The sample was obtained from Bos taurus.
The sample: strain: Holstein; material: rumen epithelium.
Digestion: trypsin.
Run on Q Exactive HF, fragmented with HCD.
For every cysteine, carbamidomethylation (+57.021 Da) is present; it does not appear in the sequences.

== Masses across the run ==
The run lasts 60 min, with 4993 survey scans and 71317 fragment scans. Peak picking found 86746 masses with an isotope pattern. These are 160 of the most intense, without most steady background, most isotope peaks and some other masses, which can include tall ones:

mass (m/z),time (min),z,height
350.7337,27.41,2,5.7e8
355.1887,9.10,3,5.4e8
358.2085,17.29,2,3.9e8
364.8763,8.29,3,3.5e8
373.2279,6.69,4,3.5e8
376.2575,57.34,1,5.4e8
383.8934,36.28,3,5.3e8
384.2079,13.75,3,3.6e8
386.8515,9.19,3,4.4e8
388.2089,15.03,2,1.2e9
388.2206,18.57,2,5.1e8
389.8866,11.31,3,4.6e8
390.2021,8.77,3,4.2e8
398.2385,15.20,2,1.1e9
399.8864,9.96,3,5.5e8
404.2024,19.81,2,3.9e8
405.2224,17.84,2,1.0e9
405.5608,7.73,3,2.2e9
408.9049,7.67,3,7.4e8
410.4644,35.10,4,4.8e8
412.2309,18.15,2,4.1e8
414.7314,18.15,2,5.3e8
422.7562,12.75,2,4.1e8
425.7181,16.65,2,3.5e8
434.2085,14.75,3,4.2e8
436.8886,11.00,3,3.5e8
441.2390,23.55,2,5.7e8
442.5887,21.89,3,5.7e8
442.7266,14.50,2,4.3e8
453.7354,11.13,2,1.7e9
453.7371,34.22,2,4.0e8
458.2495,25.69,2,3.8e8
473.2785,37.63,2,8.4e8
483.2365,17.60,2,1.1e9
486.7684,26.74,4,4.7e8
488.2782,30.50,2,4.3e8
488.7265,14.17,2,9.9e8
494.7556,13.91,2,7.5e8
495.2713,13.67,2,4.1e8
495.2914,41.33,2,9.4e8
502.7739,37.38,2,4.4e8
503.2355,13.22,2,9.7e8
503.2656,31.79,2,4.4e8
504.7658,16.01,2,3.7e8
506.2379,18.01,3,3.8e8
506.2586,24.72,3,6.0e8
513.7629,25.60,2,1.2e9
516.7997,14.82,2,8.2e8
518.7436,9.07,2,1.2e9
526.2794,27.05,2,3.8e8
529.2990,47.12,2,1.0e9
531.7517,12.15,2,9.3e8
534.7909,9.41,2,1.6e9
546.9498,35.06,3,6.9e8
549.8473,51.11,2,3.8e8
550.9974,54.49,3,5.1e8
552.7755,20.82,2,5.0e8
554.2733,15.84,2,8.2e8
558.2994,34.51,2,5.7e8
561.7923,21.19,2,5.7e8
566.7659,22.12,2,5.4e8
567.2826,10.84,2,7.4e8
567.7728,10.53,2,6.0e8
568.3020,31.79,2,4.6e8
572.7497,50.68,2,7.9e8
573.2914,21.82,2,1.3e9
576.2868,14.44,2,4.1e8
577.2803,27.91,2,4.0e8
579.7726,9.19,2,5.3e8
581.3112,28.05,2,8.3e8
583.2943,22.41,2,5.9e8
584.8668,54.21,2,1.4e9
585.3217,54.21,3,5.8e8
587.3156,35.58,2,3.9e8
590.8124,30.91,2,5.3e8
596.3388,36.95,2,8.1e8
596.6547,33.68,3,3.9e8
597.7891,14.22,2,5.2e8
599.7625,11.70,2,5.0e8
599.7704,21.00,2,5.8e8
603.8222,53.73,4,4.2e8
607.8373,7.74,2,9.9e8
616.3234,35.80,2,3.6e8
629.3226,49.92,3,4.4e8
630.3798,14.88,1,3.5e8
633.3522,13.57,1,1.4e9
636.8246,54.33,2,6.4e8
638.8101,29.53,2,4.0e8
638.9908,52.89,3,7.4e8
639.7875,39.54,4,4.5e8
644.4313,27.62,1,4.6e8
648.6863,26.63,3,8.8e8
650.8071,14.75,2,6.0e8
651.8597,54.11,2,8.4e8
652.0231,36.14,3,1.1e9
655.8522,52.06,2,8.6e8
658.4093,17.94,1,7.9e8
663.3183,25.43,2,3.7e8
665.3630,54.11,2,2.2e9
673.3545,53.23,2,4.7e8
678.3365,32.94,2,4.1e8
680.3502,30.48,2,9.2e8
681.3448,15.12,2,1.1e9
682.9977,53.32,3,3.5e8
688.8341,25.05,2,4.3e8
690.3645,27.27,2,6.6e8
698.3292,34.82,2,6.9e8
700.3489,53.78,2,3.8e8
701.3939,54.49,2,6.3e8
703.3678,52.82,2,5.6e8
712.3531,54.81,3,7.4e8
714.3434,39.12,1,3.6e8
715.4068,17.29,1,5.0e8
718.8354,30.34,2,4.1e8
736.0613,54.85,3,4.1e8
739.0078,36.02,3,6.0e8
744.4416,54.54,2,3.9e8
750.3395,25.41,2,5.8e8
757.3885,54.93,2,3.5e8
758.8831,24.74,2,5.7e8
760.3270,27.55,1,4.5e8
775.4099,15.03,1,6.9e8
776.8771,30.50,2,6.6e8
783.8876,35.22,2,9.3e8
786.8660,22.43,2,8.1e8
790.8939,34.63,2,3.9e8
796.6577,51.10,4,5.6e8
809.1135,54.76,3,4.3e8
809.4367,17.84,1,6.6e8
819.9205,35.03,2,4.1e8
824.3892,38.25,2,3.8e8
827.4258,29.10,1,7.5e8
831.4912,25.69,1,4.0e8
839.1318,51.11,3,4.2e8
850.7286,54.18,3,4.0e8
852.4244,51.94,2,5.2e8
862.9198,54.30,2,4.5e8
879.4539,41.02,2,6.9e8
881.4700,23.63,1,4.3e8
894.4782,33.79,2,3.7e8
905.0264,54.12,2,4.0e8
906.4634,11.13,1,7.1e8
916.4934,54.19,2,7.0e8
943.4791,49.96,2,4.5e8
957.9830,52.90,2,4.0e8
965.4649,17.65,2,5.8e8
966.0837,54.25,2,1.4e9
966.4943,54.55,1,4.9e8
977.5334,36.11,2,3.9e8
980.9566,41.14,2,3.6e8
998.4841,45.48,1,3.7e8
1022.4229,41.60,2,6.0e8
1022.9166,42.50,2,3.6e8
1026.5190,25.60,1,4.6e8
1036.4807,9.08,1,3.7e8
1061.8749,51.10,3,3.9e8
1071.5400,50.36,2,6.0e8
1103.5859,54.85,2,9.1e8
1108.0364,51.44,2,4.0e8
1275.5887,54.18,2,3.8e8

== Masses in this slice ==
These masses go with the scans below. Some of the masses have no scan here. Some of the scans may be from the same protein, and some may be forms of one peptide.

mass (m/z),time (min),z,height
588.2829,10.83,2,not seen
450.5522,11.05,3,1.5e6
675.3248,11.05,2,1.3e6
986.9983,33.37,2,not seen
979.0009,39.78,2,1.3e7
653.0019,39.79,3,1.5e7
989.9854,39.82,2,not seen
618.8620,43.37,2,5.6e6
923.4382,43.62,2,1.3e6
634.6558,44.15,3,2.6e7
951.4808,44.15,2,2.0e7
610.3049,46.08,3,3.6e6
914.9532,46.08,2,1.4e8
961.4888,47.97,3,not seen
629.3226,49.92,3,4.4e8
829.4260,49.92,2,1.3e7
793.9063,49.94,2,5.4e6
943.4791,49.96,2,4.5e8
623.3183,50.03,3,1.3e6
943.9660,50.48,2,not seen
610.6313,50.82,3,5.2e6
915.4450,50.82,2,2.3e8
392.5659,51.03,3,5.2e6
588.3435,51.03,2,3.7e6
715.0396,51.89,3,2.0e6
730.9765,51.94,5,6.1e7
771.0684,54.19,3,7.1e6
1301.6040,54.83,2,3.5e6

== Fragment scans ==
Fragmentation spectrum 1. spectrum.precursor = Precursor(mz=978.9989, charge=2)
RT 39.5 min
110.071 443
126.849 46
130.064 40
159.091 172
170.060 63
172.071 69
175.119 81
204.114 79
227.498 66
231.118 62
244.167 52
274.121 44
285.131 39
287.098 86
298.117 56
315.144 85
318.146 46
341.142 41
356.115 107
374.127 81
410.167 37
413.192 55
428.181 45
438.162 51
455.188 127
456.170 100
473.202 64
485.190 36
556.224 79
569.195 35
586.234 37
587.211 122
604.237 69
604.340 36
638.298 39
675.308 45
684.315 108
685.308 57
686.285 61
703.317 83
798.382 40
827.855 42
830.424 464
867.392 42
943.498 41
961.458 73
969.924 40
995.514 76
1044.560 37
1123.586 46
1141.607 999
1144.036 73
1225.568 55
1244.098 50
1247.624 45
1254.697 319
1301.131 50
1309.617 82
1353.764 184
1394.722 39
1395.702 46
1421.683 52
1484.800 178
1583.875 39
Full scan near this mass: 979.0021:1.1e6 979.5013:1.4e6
Peak identities: y5 = 604.34, y7 = 830.42, y8 = 943.50, y9 = 1044.56, y10 = 1141.61, y11 = 1254.70, y12 = 1353.76, y13 = 1484.80, y14 = 1583.88, b2 = 172.07, b3 = 287.10, b4 = 374.13, b5 = 473.20, b6 = 604.24, b7 = 703.32, y10-18 = 1123.59, b4-18 = 356.12, b5-18 = 455.19, b5-17 = 456.17, b6-18 = 586.23, b6-17 = 587.21, b7-18 = 685.31, b7-17 = 686.29, b8-18 = 798.38, a7 = 675.31, int VM = 231.12, int SVM = 318.15, int PEEE = 485.19, int PEEEA = 556.22, int PEEEAK = 684.32
Putative peptide: NGDSVMVLPTIPEEEAKK
Confidence in the match: near certain, 99%
Source protein: Peroxiredoxin-6 (PRDX6, O77834)

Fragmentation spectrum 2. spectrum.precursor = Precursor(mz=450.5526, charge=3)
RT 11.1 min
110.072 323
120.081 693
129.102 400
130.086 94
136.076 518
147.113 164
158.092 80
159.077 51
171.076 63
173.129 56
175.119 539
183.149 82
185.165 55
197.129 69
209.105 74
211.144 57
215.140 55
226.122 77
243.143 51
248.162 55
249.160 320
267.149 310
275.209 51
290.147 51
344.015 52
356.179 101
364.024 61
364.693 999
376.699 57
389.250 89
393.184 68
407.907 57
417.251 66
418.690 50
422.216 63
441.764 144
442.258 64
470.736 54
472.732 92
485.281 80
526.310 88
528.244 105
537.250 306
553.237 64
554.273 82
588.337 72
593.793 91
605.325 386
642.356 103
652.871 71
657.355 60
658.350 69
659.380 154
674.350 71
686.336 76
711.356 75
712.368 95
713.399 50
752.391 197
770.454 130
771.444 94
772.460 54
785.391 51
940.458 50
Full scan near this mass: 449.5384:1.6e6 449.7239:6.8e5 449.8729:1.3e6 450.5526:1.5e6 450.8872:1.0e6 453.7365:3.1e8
Peak identities: y1 = 175.12, y2 = 290.15, y6(2+) = 364.69, y8(2+) = 472.73, y9(2+) = 537.25, y10(2+) = 593.79, y1-17 = 158.09, y6-17 = 711.36, y6-17(2+) = 356.18, y9-18(2+) = 528.24, a2 = 249.16, Imm-Y = 136.08
Putative peptide: YIETDPANRDR
Confidence in the match: very likely, 90%
Lower-ranked matches: AHSNPMADHTLR (long shot, 5%)

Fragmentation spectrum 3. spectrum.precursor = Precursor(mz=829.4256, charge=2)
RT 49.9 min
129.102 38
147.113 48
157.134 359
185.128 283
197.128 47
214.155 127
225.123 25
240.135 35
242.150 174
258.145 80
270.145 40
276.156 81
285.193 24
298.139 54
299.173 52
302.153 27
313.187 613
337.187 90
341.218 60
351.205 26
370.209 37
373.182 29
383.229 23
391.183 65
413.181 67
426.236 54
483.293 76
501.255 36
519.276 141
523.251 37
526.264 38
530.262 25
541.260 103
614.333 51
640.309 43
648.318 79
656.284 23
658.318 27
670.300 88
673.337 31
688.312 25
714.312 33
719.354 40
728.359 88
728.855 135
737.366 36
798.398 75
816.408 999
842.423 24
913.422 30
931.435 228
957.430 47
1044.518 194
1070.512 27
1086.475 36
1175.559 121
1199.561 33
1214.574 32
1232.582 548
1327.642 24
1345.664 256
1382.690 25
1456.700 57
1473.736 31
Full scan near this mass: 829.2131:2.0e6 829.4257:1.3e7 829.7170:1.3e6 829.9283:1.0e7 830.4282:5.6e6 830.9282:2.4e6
Peak identities: y1 = 147.11, y2 = 276.16, y3 = 391.18, y4 = 519.28, y5 = 648.32, y6 = 719.35, y7 = 816.41, y8 = 931.44, y9 = 1044.52, y10 = 1175.56, y11 = 1232.58, y12 = 1345.66, y12(2+) = 673.34, y13 = 1473.74, y13(2+) = 737.37, b2 = 185.13, b3 = 313.19, b5 = 483.29, b6 = 614.33, b13 = 1382.69, y1-18 = 129.10, y2-18 = 258.15, y7-18 = 798.40, y8-18 = 913.42, y11-18 = 1214.57, y13-17 = 1456.70, y13-18(2+) = 728.36, y13-17(2+) = 728.86, a2 = 157.13, a3 = 285.19, int IQ-28 = 214.16, int IQ = 242.15, int PAE = 298.14, int QLG = 299.17, int LGM = 302.15, int PAEK = 426.24, int PAEKD = 541.26, int PAEKDE = 670.30
Putative peptide: AIQLGMLDPAEKDEK
Confidence in the match: near certain, 99%
Source protein: Peroxiredoxin-6 (PRDX6, O77834)

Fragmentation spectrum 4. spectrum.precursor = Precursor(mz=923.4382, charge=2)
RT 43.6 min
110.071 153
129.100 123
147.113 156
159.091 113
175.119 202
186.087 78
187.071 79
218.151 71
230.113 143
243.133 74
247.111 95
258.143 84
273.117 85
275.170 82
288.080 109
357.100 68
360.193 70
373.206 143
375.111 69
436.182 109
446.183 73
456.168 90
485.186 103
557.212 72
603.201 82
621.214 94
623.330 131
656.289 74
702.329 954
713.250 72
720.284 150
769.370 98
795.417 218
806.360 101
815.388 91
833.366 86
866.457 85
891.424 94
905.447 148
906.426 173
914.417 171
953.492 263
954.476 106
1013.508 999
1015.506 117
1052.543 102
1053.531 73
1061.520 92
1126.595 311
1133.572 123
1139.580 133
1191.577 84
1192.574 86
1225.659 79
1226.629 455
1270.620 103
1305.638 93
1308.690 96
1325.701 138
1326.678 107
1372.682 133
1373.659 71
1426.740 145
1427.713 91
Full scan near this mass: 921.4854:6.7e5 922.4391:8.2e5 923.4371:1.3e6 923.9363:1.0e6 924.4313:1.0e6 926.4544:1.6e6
Peak identities: y1 = 147.11, y2 = 218.15, y6 = 702.33, y9 = 1013.51, y10 = 1126.60, y11 = 1225.66, y12 = 1372.68, b3 = 288.08, b4 = 375.11, b6 = 621.21, b7 = 720.28, b8 = 833.37, y1-18 = 129.10, y12-64 = 1308.69, b4-18 = 357.10, b5-18 = 456.17, b6-18 = 603.20, b8-64 = 769.37, precursor-18(2+) = 914.42, int M(+15.99)VL = 360.19, int PEEE = 485.19
Putative peptide: N(+0.98)GDSVM(+15.99)VLPTIPEEEAK
Confidence in the match: near certain, 98%
Source protein: Peroxiredoxin-6 (PRDX6, O77834)

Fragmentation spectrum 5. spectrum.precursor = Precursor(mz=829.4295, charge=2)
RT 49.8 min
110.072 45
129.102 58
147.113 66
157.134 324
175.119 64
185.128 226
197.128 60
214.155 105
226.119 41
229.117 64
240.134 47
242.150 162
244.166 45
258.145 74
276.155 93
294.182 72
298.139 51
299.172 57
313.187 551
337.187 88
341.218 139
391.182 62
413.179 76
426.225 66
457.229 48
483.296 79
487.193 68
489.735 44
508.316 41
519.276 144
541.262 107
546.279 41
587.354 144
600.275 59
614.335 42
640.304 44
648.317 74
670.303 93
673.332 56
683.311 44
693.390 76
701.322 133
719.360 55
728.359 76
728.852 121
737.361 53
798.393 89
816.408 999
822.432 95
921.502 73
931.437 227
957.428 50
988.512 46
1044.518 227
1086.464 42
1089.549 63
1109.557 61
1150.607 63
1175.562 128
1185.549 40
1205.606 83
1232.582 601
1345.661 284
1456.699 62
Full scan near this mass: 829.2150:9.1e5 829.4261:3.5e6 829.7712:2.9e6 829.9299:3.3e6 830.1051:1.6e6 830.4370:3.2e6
Same precursor as scan 3 and at about the same time. Shared peaks include scan 3's y7, y8, y9, y10, y11, y12, y12(2+) and y13(2+).
Peak identities: y1 = 147.11, y2 = 276.16, y3 = 391.18, y4 = 519.28, y5 = 648.32, y6 = 719.36, y7 = 816.41, y8 = 931.44, y9 = 1044.52, y10 = 1175.56, y11 = 1232.58, y12 = 1345.66, y12(2+) = 673.33, y13(2+) = 737.36, b2 = 185.13, b3 = 313.19, b5 = 483.30, b6 = 614.34, y1-18 = 129.10, y2-18 = 258.15, y7-18 = 798.39, y13-17 = 1456.70, y13-18(2+) = 728.36, y13-17(2+) = 728.85, a2 = 157.13, int IQ-28 = 214.16, int LD = 229.12, int IQ = 242.15, int PAE = 298.14, int QLG = 299.17, int PAEKD = 541.26, int PAEKDE = 670.30
Putative peptide: AIQLGMLDPAEKDEK
Confidence in the match: near certain, 99%
Source protein: Peroxiredoxin-6 (PRDX6, O77834)

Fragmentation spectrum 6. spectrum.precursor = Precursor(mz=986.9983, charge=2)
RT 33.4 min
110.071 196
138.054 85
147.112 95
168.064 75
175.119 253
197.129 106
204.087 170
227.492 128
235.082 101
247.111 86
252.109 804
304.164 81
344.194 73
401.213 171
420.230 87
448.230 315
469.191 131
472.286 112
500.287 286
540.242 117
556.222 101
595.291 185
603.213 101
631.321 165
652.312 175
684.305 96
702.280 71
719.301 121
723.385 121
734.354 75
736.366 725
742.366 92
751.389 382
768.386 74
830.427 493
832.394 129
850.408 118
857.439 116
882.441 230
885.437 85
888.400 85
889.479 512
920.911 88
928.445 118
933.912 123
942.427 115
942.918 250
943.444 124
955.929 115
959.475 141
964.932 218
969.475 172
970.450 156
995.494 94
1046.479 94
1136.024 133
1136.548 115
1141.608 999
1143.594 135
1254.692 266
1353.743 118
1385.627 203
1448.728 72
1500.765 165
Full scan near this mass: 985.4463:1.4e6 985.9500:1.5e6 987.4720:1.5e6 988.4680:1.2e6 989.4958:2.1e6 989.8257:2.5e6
Compared with scan 1, this peptide measures about 16.00 Da heavier. Shared peaks include that scan's y7, y10, y11 and y12. Moved by the same mass: scan 1's b7 to 719.30.
Peak identities: y1 = 147.11, y7 = 830.43, y10 = 1141.61, y11 = 1254.69, y12 = 1353.74, b7 = 719.30, b8 = 832.39, b11 = 1143.59, b6-17 = 603.21, b7-17 = 702.28, b8-64 = 768.39, int PEEEA = 556.22
Putative peptide: NGDSVM(+15.99)VLPTIPEEEAKK
Confidence in the match: very likely, 90%
Source protein: Peroxiredoxin-6 (PRDX6, O77834)

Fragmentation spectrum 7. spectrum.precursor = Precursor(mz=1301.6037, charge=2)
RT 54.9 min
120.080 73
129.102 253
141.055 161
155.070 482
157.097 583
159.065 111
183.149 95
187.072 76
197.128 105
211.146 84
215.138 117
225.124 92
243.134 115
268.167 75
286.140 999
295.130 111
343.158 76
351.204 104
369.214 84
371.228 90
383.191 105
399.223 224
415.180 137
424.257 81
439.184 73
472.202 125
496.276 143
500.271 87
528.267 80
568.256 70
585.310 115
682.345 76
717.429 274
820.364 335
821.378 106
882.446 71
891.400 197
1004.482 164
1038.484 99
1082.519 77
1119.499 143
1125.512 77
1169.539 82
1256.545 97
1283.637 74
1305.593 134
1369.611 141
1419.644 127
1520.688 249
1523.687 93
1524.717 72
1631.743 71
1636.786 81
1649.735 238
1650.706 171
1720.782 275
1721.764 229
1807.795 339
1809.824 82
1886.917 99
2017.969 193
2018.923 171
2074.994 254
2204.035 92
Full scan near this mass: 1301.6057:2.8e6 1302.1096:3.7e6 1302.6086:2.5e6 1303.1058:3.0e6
Peak identities: y2 = 295.13, y4 = 439.18, y7 = 820.36, y8 = 891.40, y9 = 1004.48, y10 = 1119.50, y11 = 1305.59, y12 = 1419.64, y13 = 1520.69, y14 = 1649.74, y15 = 1720.78, y16 = 1807.80, y18 = 2017.97, y19 = 2074.99, y20 = 2204.04, b2 = 157.10, b3 = 286.14, b4 = 399.22, b5 = 528.27, b7 = 682.35, b9 = 882.45, b11 = 1082.52, y14-18 = 1631.74, a2 = 129.10, a4 = 371.23, a5 = 500.27, int PL-28 = 183.15, int EG = 187.07, int PL = 211.15, int EI-28 = 215.14, int EI-18 = 225.12, int EI = 243.13, int GPL = 268.17, int PLSA = 369.21, Imm-F = 120.08
Putative peptide: GVEIEGPLSAETNWDIAHMISGFE
Confidence in the match: near certain, 99%
Source protein: Proteasome subunit beta type-4 (PSMB4, Q3T108)

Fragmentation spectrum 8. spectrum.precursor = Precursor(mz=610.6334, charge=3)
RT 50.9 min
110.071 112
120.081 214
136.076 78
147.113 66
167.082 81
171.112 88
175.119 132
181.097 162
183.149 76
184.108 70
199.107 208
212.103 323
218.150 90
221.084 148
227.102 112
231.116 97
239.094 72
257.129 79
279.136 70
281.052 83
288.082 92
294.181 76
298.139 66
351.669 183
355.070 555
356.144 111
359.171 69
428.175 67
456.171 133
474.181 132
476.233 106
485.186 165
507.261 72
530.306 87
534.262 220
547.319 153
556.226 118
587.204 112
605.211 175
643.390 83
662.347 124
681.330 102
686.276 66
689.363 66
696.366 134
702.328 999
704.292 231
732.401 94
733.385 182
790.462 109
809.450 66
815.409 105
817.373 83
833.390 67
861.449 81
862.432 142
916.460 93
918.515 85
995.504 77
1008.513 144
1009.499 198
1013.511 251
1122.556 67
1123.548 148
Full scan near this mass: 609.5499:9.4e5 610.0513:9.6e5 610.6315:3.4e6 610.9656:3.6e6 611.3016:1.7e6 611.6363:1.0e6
Compared with scan 4, the neutral mass is about 15.98 Da lighter. Recurring here: scan 4's b3, y1, y2, y6 and y9. Shifted by that mass: scan 4's b7 to 704.29, b8 to 817.37.
Peak identities: y1 = 147.11, y2 = 218.15, y4 = 476.23, y6 = 702.33, y6(2+) = 351.67, y7 = 815.41, y8 = 916.46, y9 = 1013.51, y9(2+) = 507.26, b3 = 288.08, b5 = 474.18, b7 = 704.29, b8 = 817.37, y9-18 = 995.50, b5-18 = 456.17, b6-18 = 587.20, b7-18 = 686.28, int PEE = 356.14, int PEEE = 485.19, int PEEEA = 556.23
Putative peptide: N(+0.98)GDSVMVLPTIPEEEAK
Confidence in the match: near certain, 98%
Source protein: Peroxiredoxin-6 (PRDX6, O77834)

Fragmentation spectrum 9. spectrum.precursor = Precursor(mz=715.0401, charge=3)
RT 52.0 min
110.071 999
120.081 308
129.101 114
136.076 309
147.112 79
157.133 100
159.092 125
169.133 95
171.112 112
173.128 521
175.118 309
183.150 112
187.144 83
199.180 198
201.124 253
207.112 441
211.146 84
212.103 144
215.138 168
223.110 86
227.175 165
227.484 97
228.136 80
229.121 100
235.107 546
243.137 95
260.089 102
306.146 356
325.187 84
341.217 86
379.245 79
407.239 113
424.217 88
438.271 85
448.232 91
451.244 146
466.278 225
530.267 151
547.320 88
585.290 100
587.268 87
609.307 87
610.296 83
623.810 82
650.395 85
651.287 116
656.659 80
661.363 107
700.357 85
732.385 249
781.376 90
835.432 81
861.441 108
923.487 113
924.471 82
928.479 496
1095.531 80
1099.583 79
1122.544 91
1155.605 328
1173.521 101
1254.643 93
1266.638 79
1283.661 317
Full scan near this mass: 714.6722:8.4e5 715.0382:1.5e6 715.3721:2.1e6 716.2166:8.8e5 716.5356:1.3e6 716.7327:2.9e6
Peak identities: y1 = 175.12, y3 = 448.23, y4 = 585.29, y7 = 928.48, y10 = 1155.61, y11 = 1283.66, b2 = 235.11, b3 = 306.15, y11-17 = 1266.64, a2 = 207.11, int GL = 171.11, int IS-28 = 173.13, int LP-28 = 183.15, int IS = 201.12, int LP = 211.15, int VQ = 228.14, int GGLP = 325.19, Imm-H = 110.07, Imm-F = 120.08, Imm-Y = 136.08, Imm-W = 159.09
Putative peptide: AYAISGPTVQGGLPVFHWSR
Confidence in the match: very likely, 90%
Source protein: Phospholipase B-like 1 (PLBD1, Q9GL30)

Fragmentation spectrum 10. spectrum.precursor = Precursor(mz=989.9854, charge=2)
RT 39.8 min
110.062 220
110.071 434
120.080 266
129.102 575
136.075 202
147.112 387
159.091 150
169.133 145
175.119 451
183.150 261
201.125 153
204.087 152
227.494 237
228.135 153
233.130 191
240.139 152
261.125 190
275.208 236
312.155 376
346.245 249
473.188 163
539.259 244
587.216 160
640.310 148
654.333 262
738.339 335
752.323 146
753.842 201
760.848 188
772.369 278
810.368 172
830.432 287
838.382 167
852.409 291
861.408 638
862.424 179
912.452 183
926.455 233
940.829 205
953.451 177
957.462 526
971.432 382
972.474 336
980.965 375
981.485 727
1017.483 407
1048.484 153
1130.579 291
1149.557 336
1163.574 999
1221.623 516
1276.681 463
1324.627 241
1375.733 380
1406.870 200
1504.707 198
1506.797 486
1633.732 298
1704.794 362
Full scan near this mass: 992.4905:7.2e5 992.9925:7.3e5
Relative to scan 1, the neutral mass is about 21.97 Da heavier. Moved by the same mass: scan 1's y7 to 852.41, y10 to 1163.57, y11 to 1276.68, y12 to 1375.73, y13 to 1506.80.
Peak identities: y1 = 147.11, y2 = 275.21, y3 = 346.25, y7 = 852.41, y10 = 1163.57, y11 = 1276.68, y12 = 1375.73, y13 = 1506.80, b14 = 1504.71, b15 = 1633.73, b16 = 1704.79, y1-18 = 129.10, y6-17 = 738.34, b6-17 = 587.22, precursor-17(2+) = 981.49
Putative peptide: NGDSVMVLPTIPEEEAKK with a sodium ion in place of a proton (+21.982 Da); the site is not settled
Confidence in the match: very likely, 90%
Source protein: Peroxiredoxin-6 (PRDX6, O77834)

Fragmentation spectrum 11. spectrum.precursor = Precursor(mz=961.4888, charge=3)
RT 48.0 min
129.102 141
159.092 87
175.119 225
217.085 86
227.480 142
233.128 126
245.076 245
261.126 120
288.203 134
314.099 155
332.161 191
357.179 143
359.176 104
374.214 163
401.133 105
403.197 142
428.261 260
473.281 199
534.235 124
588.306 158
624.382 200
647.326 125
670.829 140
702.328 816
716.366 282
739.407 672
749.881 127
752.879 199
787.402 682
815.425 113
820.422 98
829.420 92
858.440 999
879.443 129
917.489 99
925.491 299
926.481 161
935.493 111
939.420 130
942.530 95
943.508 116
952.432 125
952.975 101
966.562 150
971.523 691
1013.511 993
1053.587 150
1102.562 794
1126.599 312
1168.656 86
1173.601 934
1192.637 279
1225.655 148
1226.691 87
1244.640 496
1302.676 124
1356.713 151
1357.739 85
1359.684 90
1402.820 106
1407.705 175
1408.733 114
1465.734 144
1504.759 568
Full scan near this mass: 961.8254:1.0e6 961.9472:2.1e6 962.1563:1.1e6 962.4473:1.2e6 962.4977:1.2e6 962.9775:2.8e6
Against scan 8, this peptide measures about 1052.57 Da heavier. The peaks in common include scan 8's y6, y7 and y9.
Peak identities: y6 = 702.33, y7 = 815.43, y9 = 1013.51, y10 = 1126.60, y12 = 1356.71, b4 = 428.26, b6 = 624.38, b7 = 739.41, b8 = 925.49, b9 = 1053.59, b11 = 1225.66, b12(2+) = 670.83, b15(2+) = 829.42, b17(2+) = 935.49, y1-18 = 129.10, y15-18(2+) = 820.42, b17-18(2+) = 926.48, b25-18(2+) = 1359.68, Imm-W = 159.09
Putative peptide: RVATPVDWKN(+0.98)GDSVMVLPTIPEEEAK
Confidence in the match: very likely, 95%
Source protein: Peroxiredoxin-6 (PRDX6, O77834)

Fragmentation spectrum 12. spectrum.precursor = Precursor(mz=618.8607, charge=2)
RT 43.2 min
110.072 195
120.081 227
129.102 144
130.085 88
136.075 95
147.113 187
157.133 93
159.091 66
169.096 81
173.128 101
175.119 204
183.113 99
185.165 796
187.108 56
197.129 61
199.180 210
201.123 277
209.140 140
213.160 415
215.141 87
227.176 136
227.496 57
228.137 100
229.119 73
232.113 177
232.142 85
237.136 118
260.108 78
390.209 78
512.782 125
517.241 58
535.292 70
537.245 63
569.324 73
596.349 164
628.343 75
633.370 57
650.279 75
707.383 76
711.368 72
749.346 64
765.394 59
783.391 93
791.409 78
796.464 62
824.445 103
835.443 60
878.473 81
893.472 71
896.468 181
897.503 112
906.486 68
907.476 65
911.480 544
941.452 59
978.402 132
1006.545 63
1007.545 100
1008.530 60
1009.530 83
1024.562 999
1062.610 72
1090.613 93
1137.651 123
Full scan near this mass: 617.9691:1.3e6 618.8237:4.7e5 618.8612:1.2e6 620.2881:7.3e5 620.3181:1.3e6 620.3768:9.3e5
Peak identities: y1 = 147.11, y6 = 711.37, y7 = 824.45, y8 = 911.48, y9 = 1024.56, y9(2+) = 512.78, y10 = 1137.65, y10(2+) = 569.32, b2 = 213.16, b10 = 1090.61, y1-18 = 129.10, y1-17 = 130.09, y8-18 = 893.47, y9-18 = 1006.55, y9-17 = 1007.55, a2 = 185.17, a10 = 1062.61, int IS-28 = 173.13, int IS-18 = 183.11, int LT-18 = 197.13, int II-28 = 199.18, int IS = 201.12, int LT = 215.14, int II = 227.18
Putative peptide: VIISLQLTAEK with a sodium ion in place of a proton (+21.982 Da); the site is not settled
Confidence in the match: very likely, 90%
Source protein: Peroxiredoxin-6 (PRDX6, O77834)

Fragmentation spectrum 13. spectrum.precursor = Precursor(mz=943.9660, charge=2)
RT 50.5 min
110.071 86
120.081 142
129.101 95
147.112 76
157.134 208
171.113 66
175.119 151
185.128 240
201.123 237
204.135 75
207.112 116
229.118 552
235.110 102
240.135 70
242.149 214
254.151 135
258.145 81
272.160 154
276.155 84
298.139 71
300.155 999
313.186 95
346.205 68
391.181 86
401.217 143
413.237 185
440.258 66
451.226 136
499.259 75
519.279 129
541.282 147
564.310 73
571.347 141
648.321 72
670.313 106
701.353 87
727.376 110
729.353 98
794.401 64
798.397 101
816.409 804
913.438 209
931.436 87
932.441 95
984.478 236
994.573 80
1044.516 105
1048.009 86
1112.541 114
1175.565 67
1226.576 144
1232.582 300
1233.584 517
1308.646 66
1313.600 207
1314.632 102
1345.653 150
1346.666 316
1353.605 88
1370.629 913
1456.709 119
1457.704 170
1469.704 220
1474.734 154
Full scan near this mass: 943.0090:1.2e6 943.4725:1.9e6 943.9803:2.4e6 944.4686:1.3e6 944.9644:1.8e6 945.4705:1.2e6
Against scan 5, the neutral mass is about 229.07 Da heavier. Recurring here: that scan's y4, y5, y7, y8, y9, y10, y11 and y12.
Peak identities: y1 = 147.11, y2 = 276.16, y3 = 391.18, y4 = 519.28, y5 = 648.32, y7 = 816.41, y8 = 931.44, y9 = 1044.52, y10 = 1175.57, y11 = 1232.58, y12 = 1345.65, y13 = 1474.73, y14(2+) = 794.40, b2 = 229.12, b3 = 300.16, b4 = 413.24, y1-18 = 129.10, y2-18 = 258.15, y6-18 = 701.35, y7-18 = 798.40, y8-18 = 913.44, y13-18 = 1456.71, y13-17 = 1457.70, y13-17(2+) = 729.35, a2 = 201.12, a3 = 272.16, int LA-28 = 157.13, int LG = 171.11, int LA = 185.13, int PAE = 298.14, y8 iso1 = 932.44
Putative peptide: DLAIQ(+0.98)LGMLDPAEKDEK
Confidence in the match: very likely, 90%
Source protein: Peroxiredoxin-6 (PRDX6, O77834)

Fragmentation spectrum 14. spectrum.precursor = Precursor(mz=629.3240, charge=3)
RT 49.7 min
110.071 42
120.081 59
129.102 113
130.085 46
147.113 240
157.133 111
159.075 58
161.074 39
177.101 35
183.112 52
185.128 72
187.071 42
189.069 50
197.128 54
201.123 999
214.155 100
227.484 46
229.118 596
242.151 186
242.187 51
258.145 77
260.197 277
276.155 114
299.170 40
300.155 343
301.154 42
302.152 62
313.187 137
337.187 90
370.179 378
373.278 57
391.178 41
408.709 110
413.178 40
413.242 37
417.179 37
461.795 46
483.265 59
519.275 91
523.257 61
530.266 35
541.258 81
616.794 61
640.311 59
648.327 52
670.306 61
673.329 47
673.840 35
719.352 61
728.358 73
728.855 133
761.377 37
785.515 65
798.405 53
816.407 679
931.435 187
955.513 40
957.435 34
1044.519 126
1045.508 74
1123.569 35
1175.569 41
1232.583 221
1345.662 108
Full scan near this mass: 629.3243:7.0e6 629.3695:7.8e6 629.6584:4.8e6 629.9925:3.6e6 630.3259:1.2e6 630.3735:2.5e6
Relative to scan 13, the neutral mass is about 0.97 Da lighter. Recurring here: that scan's y4, y5, y7, y8, y9, y10, y11 and y12.
Peak identities: y1 = 147.11, y2 = 276.16, y3 = 391.18, y4 = 519.28, y5 = 648.33, y6 = 719.35, y7 = 816.41, y7(2+) = 408.71, y8 = 931.44, y9 = 1044.52, y10 = 1175.57, y11 = 1232.58, y11(2+) = 616.79, y12 = 1345.66, y12(2+) = 673.33, b2 = 229.12, b3 = 300.16, b4 = 413.24, b9 = 955.51, y1-18 = 129.10, y1-17 = 130.09, y2-18 = 258.15, y7-18 = 798.41, y13-18(2+) = 728.36, y13-17(2+) = 728.86, a2 = 201.12, int LA-28 = 157.13, int GM-28 = 161.07, int LA = 185.13, int GM = 189.07, int IQ-28 = 214.16, int IQ = 242.15, int QLG = 299.17, int LGM = 302.15, int AIQ = 313.19, int GMLD = 417.18, int PAEKD = 541.26, int PAEKDE = 670.31
Putative peptide: DLAIQLGMLDPAEKDEK
Confidence in the match: near certain, 99%
Source protein: Peroxiredoxin-6 (PRDX6, O77834)

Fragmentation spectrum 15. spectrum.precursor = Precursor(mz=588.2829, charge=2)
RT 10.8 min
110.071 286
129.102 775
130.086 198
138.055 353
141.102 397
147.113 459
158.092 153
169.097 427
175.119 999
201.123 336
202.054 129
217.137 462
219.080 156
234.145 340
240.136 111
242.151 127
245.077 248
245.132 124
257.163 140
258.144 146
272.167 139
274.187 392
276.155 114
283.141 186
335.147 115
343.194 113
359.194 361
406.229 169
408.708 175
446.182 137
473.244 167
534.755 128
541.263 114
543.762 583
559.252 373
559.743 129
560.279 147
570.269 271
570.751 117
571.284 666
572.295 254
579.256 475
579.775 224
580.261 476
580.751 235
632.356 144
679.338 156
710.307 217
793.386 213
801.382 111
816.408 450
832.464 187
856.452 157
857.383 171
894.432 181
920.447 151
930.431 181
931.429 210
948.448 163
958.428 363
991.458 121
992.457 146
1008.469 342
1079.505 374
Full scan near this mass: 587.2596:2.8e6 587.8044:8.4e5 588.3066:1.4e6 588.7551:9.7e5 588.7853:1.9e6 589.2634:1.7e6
Against scan 3, this peptide measures about 482.29 Da lighter. Recurring here: scan 3's y1, y2, y7 and y8.
Peak identities: y1 = 147.11, y2 = 276.16, y7 = 816.41, y7(2+) = 408.71, y8 = 931.43, b2 = 245.13, y1-18 = 129.10, y1-17 = 130.09, y2-18 = 258.14, a2 = 217.14, precursor-17(2+) = 579.78
Putative peptide: MLDPAEKDEK
Confidence in the match: likely, 65%
Source protein: Peroxiredoxin-6 (PRDX6, O77834), if the peptide is right

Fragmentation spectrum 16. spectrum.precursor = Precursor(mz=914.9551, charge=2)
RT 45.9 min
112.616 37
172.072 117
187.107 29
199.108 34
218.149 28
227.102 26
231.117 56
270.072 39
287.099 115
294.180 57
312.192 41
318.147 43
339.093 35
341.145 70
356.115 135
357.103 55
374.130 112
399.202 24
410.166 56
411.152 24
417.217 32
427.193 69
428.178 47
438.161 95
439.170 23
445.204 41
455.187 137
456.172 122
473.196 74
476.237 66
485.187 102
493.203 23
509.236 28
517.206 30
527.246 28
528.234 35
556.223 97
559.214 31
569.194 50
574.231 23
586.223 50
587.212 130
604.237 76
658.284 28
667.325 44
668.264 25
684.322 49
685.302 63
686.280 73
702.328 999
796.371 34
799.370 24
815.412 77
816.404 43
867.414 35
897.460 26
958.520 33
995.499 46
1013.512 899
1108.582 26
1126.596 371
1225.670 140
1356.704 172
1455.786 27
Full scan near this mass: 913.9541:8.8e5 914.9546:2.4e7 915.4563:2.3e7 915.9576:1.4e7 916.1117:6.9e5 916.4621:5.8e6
Relative to scan 8, the neutral mass is about 0.98 Da lighter. Shared peaks include that scan's y2, y4, y6, y7 and y9. Moved by the same mass: that scan's b3 to 287.10, b5 to 473.20.
Peak identities: y2 = 218.15, y4 = 476.24, y6 = 702.33, y7 = 815.41, y9 = 1013.51, y10 = 1126.60, y11 = 1225.67, y12 = 1356.70, b2 = 172.07, b3 = 287.10, b4 = 374.13, b5 = 473.20, b6 = 604.24, y6-18 = 684.32, y9-18 = 995.50, y10-18 = 1108.58, b3-17 = 270.07, b4-18 = 356.12, b4-17 = 357.10, b5-18 = 455.19, b5-17 = 456.17, b6-18 = 586.22, b6-17 = 587.21, b7-18 = 685.30, b7-17 = 686.28, b8-17 = 799.37, a5 = 445.20, int SV = 187.11, int PT = 199.11, int PE = 227.10, int VM = 231.12, int LPT-18 = 294.18, int LPT = 312.19, int SVM = 318.15, int SVMV = 417.22, int PEEE = 485.19, int PEEEA = 556.22, int PTIPEE = 667.33
Putative peptide: NGDSVMVLPTIPEEEAK
Confidence in the match: near certain, 99%
Source protein: Peroxiredoxin-6 (PRDX6, O77834)

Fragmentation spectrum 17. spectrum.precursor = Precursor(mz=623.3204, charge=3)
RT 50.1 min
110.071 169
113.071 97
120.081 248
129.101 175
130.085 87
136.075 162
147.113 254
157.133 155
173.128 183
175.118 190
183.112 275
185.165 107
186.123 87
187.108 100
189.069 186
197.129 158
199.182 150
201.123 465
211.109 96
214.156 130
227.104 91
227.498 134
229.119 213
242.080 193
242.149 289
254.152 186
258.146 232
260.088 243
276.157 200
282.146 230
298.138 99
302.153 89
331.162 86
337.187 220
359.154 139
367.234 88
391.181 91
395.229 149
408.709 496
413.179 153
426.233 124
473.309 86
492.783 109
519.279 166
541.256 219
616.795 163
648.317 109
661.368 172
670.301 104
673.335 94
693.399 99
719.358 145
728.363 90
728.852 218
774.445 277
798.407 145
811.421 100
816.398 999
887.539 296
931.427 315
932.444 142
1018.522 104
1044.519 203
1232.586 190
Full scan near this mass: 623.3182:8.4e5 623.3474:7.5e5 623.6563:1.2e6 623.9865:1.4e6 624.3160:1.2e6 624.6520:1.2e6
Compared with scan 14, the neutral mass is about 18.01 Da lighter. The peaks in common include scan 14's y6, y7, y7(2+), y8, y9, y11, y11(2+) and y12(2+). Moved by the same mass: scan 14's b2 to 211.11, b3 to 282.15, b4 to 395.23.
Peak identities: y1 = 147.11, y2 = 276.16, y3 = 391.18, y4 = 519.28, y5 = 648.32, y6 = 719.36, y7 = 816.40, y7(2+) = 408.71, y8 = 931.43, y9 = 1044.52, y11 = 1232.59, y11(2+) = 616.80, y12(2+) = 673.34, b2 = 211.11, b3 = 282.15, b4 = 395.23, b7 = 693.40, y1-18 = 129.10, y1-17 = 130.09, y2-18 = 258.15, y7-18 = 798.41, y13-18(2+) = 728.36, y13-17(2+) = 728.85, a2 = 183.11, a3 = 254.15, a4 = 367.23, int GM = 189.07, int LD-28 = 201.12, int IQ-28 = 214.16, int LD = 229.12, int IQ = 242.15, int PAE = 298.14, int LGM = 302.15, int PAEK = 426.23, int PAEKDE = 670.30
Putative peptide: D(-18.01)LAIQLGMLDPAEKDEK
Confidence in the match: likely, 80%
Source protein: Peroxiredoxin-6 (PRDX6, O77834), if the peptide is right

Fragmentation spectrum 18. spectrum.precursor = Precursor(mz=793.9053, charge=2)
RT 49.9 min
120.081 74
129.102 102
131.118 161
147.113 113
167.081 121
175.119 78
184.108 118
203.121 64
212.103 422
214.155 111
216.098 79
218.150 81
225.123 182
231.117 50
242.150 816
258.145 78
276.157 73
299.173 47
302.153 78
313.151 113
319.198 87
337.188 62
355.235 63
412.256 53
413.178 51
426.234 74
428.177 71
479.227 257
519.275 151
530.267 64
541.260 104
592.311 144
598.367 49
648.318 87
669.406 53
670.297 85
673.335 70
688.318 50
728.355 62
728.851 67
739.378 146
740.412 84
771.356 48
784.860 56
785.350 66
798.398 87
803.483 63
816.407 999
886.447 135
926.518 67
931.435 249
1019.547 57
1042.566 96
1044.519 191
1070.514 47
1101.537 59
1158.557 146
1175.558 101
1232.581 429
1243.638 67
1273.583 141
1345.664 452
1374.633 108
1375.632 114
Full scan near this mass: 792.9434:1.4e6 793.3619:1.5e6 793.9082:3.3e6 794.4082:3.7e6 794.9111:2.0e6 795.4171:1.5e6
Against scan 3, this peptide measures about 71.04 Da lighter. The two peak together, so the shorter may have broken off the longer in the ion source. Recurring here: scan 3's y5, y7, y8, y9, y10, y11, y12 and y12(2+). Moved by the same mass: scan 3's b3 to 242.15 (b2 here), b5 to 412.26 (b4 here).
Peak identities: y1 = 147.11, y2 = 276.16, y4 = 519.28, y5 = 648.32, y7 = 816.41, y8 = 931.44, y9 = 1044.52, y10 = 1175.56, y11 = 1232.58, y12 = 1345.66, y12(2+) = 673.34, b2 = 242.15, b3 = 355.24, b4 = 412.26, y1-18 = 129.10, y2-18 = 258.15, y7-18 = 798.40, y13-18(2+) = 728.36, y13-17(2+) = 728.85, b2-17 = 225.12, a2 = 214.16, int QLG = 299.17, int LGM = 302.15, int PAEK = 426.23, int PAEKD = 541.26
Putative peptide: IQLGMLDPAEKDEK
Confidence in the match: near certain, 99%
Source protein: Peroxiredoxin-6 (PRDX6, O77834)

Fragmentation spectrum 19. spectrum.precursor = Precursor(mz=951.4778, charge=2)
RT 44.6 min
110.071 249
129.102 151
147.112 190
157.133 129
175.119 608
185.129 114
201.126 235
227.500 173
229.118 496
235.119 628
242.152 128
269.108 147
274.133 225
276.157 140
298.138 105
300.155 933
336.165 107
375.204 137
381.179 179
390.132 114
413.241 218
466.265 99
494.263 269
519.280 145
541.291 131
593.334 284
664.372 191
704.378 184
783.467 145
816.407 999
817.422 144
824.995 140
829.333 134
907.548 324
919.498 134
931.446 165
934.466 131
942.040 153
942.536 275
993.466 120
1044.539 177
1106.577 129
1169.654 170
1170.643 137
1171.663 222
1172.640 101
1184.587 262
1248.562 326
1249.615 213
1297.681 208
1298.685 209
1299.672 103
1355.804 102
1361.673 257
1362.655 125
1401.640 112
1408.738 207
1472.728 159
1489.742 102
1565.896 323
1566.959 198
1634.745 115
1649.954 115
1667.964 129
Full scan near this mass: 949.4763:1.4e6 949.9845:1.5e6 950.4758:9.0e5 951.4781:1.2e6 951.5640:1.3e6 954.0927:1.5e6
Compared with scan 14, the neutral mass is about 15.99 Da heavier. Shared peaks include that scan's b3, b4, y1, y2, y4, y7, y8 and y9. Shifted by that mass: that scan's y11 to 1248.56, y12 to 1361.67.
Peak identities: y1 = 147.11, y2 = 276.16, y4 = 519.28, y7 = 816.41, y8 = 931.45, y9 = 1044.54, y11 = 1248.56, y12 = 1361.67, y13 = 1489.74, b2 = 229.12, b3 = 300.16, b4 = 413.24, b5 = 541.29, y1-18 = 129.10, y11-64 = 1184.59, a2 = 201.13, int PAE = 298.14
Putative peptide: DLAIQLGM(+15.99)LDPAEKDEK
Confidence in the match: near certain, 99%
Source protein: Peroxiredoxin-6 (PRDX6, O77834)

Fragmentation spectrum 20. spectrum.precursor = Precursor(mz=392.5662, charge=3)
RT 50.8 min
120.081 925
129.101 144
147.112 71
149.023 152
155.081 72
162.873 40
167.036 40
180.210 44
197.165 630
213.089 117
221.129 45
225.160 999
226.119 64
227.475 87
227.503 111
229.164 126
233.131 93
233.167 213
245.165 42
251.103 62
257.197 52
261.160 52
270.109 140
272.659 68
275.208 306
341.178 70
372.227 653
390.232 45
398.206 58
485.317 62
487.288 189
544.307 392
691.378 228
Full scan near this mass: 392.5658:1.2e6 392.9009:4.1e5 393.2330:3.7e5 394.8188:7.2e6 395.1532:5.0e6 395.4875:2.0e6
Peak identities: y1 = 147.11, y2 = 275.21, y3 = 390.23, y4 = 487.29, y5 = 544.31, y5(2+) = 272.66, y6 = 691.38, b2 = 225.16, b3 = 372.23, b4 = 485.32, y1-18 = 129.10, y2-18 = 257.20, a2 = 197.17, int GP = 155.08, int FI-28 = 233.17, int FI = 261.16, int GPD = 270.11, int GPDK = 398.21, Imm-F = 120.08
Putative peptide: (+26.02)-VVFIFGPDKK
Confidence in the match: very likely, 90%
Source protein: Peroxiredoxin-6 (PRDX6, O77834)

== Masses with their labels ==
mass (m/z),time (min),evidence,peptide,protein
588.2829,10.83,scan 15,MLDPAEKDEK (uncertain),"PRDX6, if the peptide is right"
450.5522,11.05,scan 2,YIETDPANRDR,-
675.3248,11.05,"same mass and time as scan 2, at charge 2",YIETDPANRDR,-
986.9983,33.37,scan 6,NGDSVM(+15.99)VLPTIPEEEAKK,PRDX6
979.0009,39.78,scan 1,NGDSVMVLPTIPEEEAKK,PRDX6
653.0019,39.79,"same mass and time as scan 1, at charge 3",NGDSVMVLPTIPEEEAKK,PRDX6
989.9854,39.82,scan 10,NGDSVMVLPTIPEEEAKK with a sodium ion in place of a proton (+21.982 Da); the site is not settled,PRDX6
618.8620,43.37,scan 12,VIISLQLTAEK + a sodium ion in place of a proton (+21.982 Da) (site open),PRDX6
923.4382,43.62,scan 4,N(+0.98)GDSVM(+15.99)VLPTIPEEEAK,PRDX6
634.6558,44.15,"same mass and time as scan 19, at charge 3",DLAIQLGM(+15.99)LDPAEKDEK,PRDX6
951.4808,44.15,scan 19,DLAIQLGM(+15.99)LDPAEKDEK,PRDX6
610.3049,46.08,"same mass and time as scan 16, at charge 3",NGDSVMVLPTIPEEEAK,PRDX6
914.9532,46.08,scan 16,NGDSVMVLPTIPEEEAK,PRDX6
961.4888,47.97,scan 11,RVATPVDWKN(+0.98)GDSVMVLPTIPEEEAK,PRDX6
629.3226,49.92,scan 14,DLAIQLGMLDPAEKDEK,PRDX6
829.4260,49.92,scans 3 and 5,AIQLGMLDPAEKDEK,PRDX6
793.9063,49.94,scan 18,IQLGMLDPAEKDEK,PRDX6
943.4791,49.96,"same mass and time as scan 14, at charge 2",DLAIQLGMLDPAEKDEK,PRDX6
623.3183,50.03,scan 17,D(-18.01)LAIQLGMLDPAEKDEK (uncertain),"PRDX6, if the peptide is right"
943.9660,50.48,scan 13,DLAIQ(+0.98)LGMLDPAEKDEK,PRDX6
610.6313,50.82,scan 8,N(+0.98)GDSVMVLPTIPEEEAK,PRDX6
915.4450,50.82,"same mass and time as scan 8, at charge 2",N(+0.98)GDSVMVLPTIPEEEAK,PRDX6
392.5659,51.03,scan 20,(+26.02)-VVFIFGPDKK,PRDX6
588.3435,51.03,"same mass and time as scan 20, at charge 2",(+26.02)-VVFIFGPDKK,PRDX6
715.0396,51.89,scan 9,AYAISGPTVQGGLPVFHWSR,PLBD1
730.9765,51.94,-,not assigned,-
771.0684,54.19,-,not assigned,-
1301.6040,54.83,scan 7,GVEIEGPLSAETNWDIAHMISGFE,PSMB4

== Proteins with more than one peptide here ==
- Scans 1, 3, 4, 5, 6, 8, 10, 11, 12, 13, 14, 16, 18, 19 and 20: 8 peptides of Peroxiredoxin-6 (PRDX6, O77834). These scans cover residues 109-125, 133-142 and 163-200 of its 224 residues. Scans 15 and 17 may belong here too.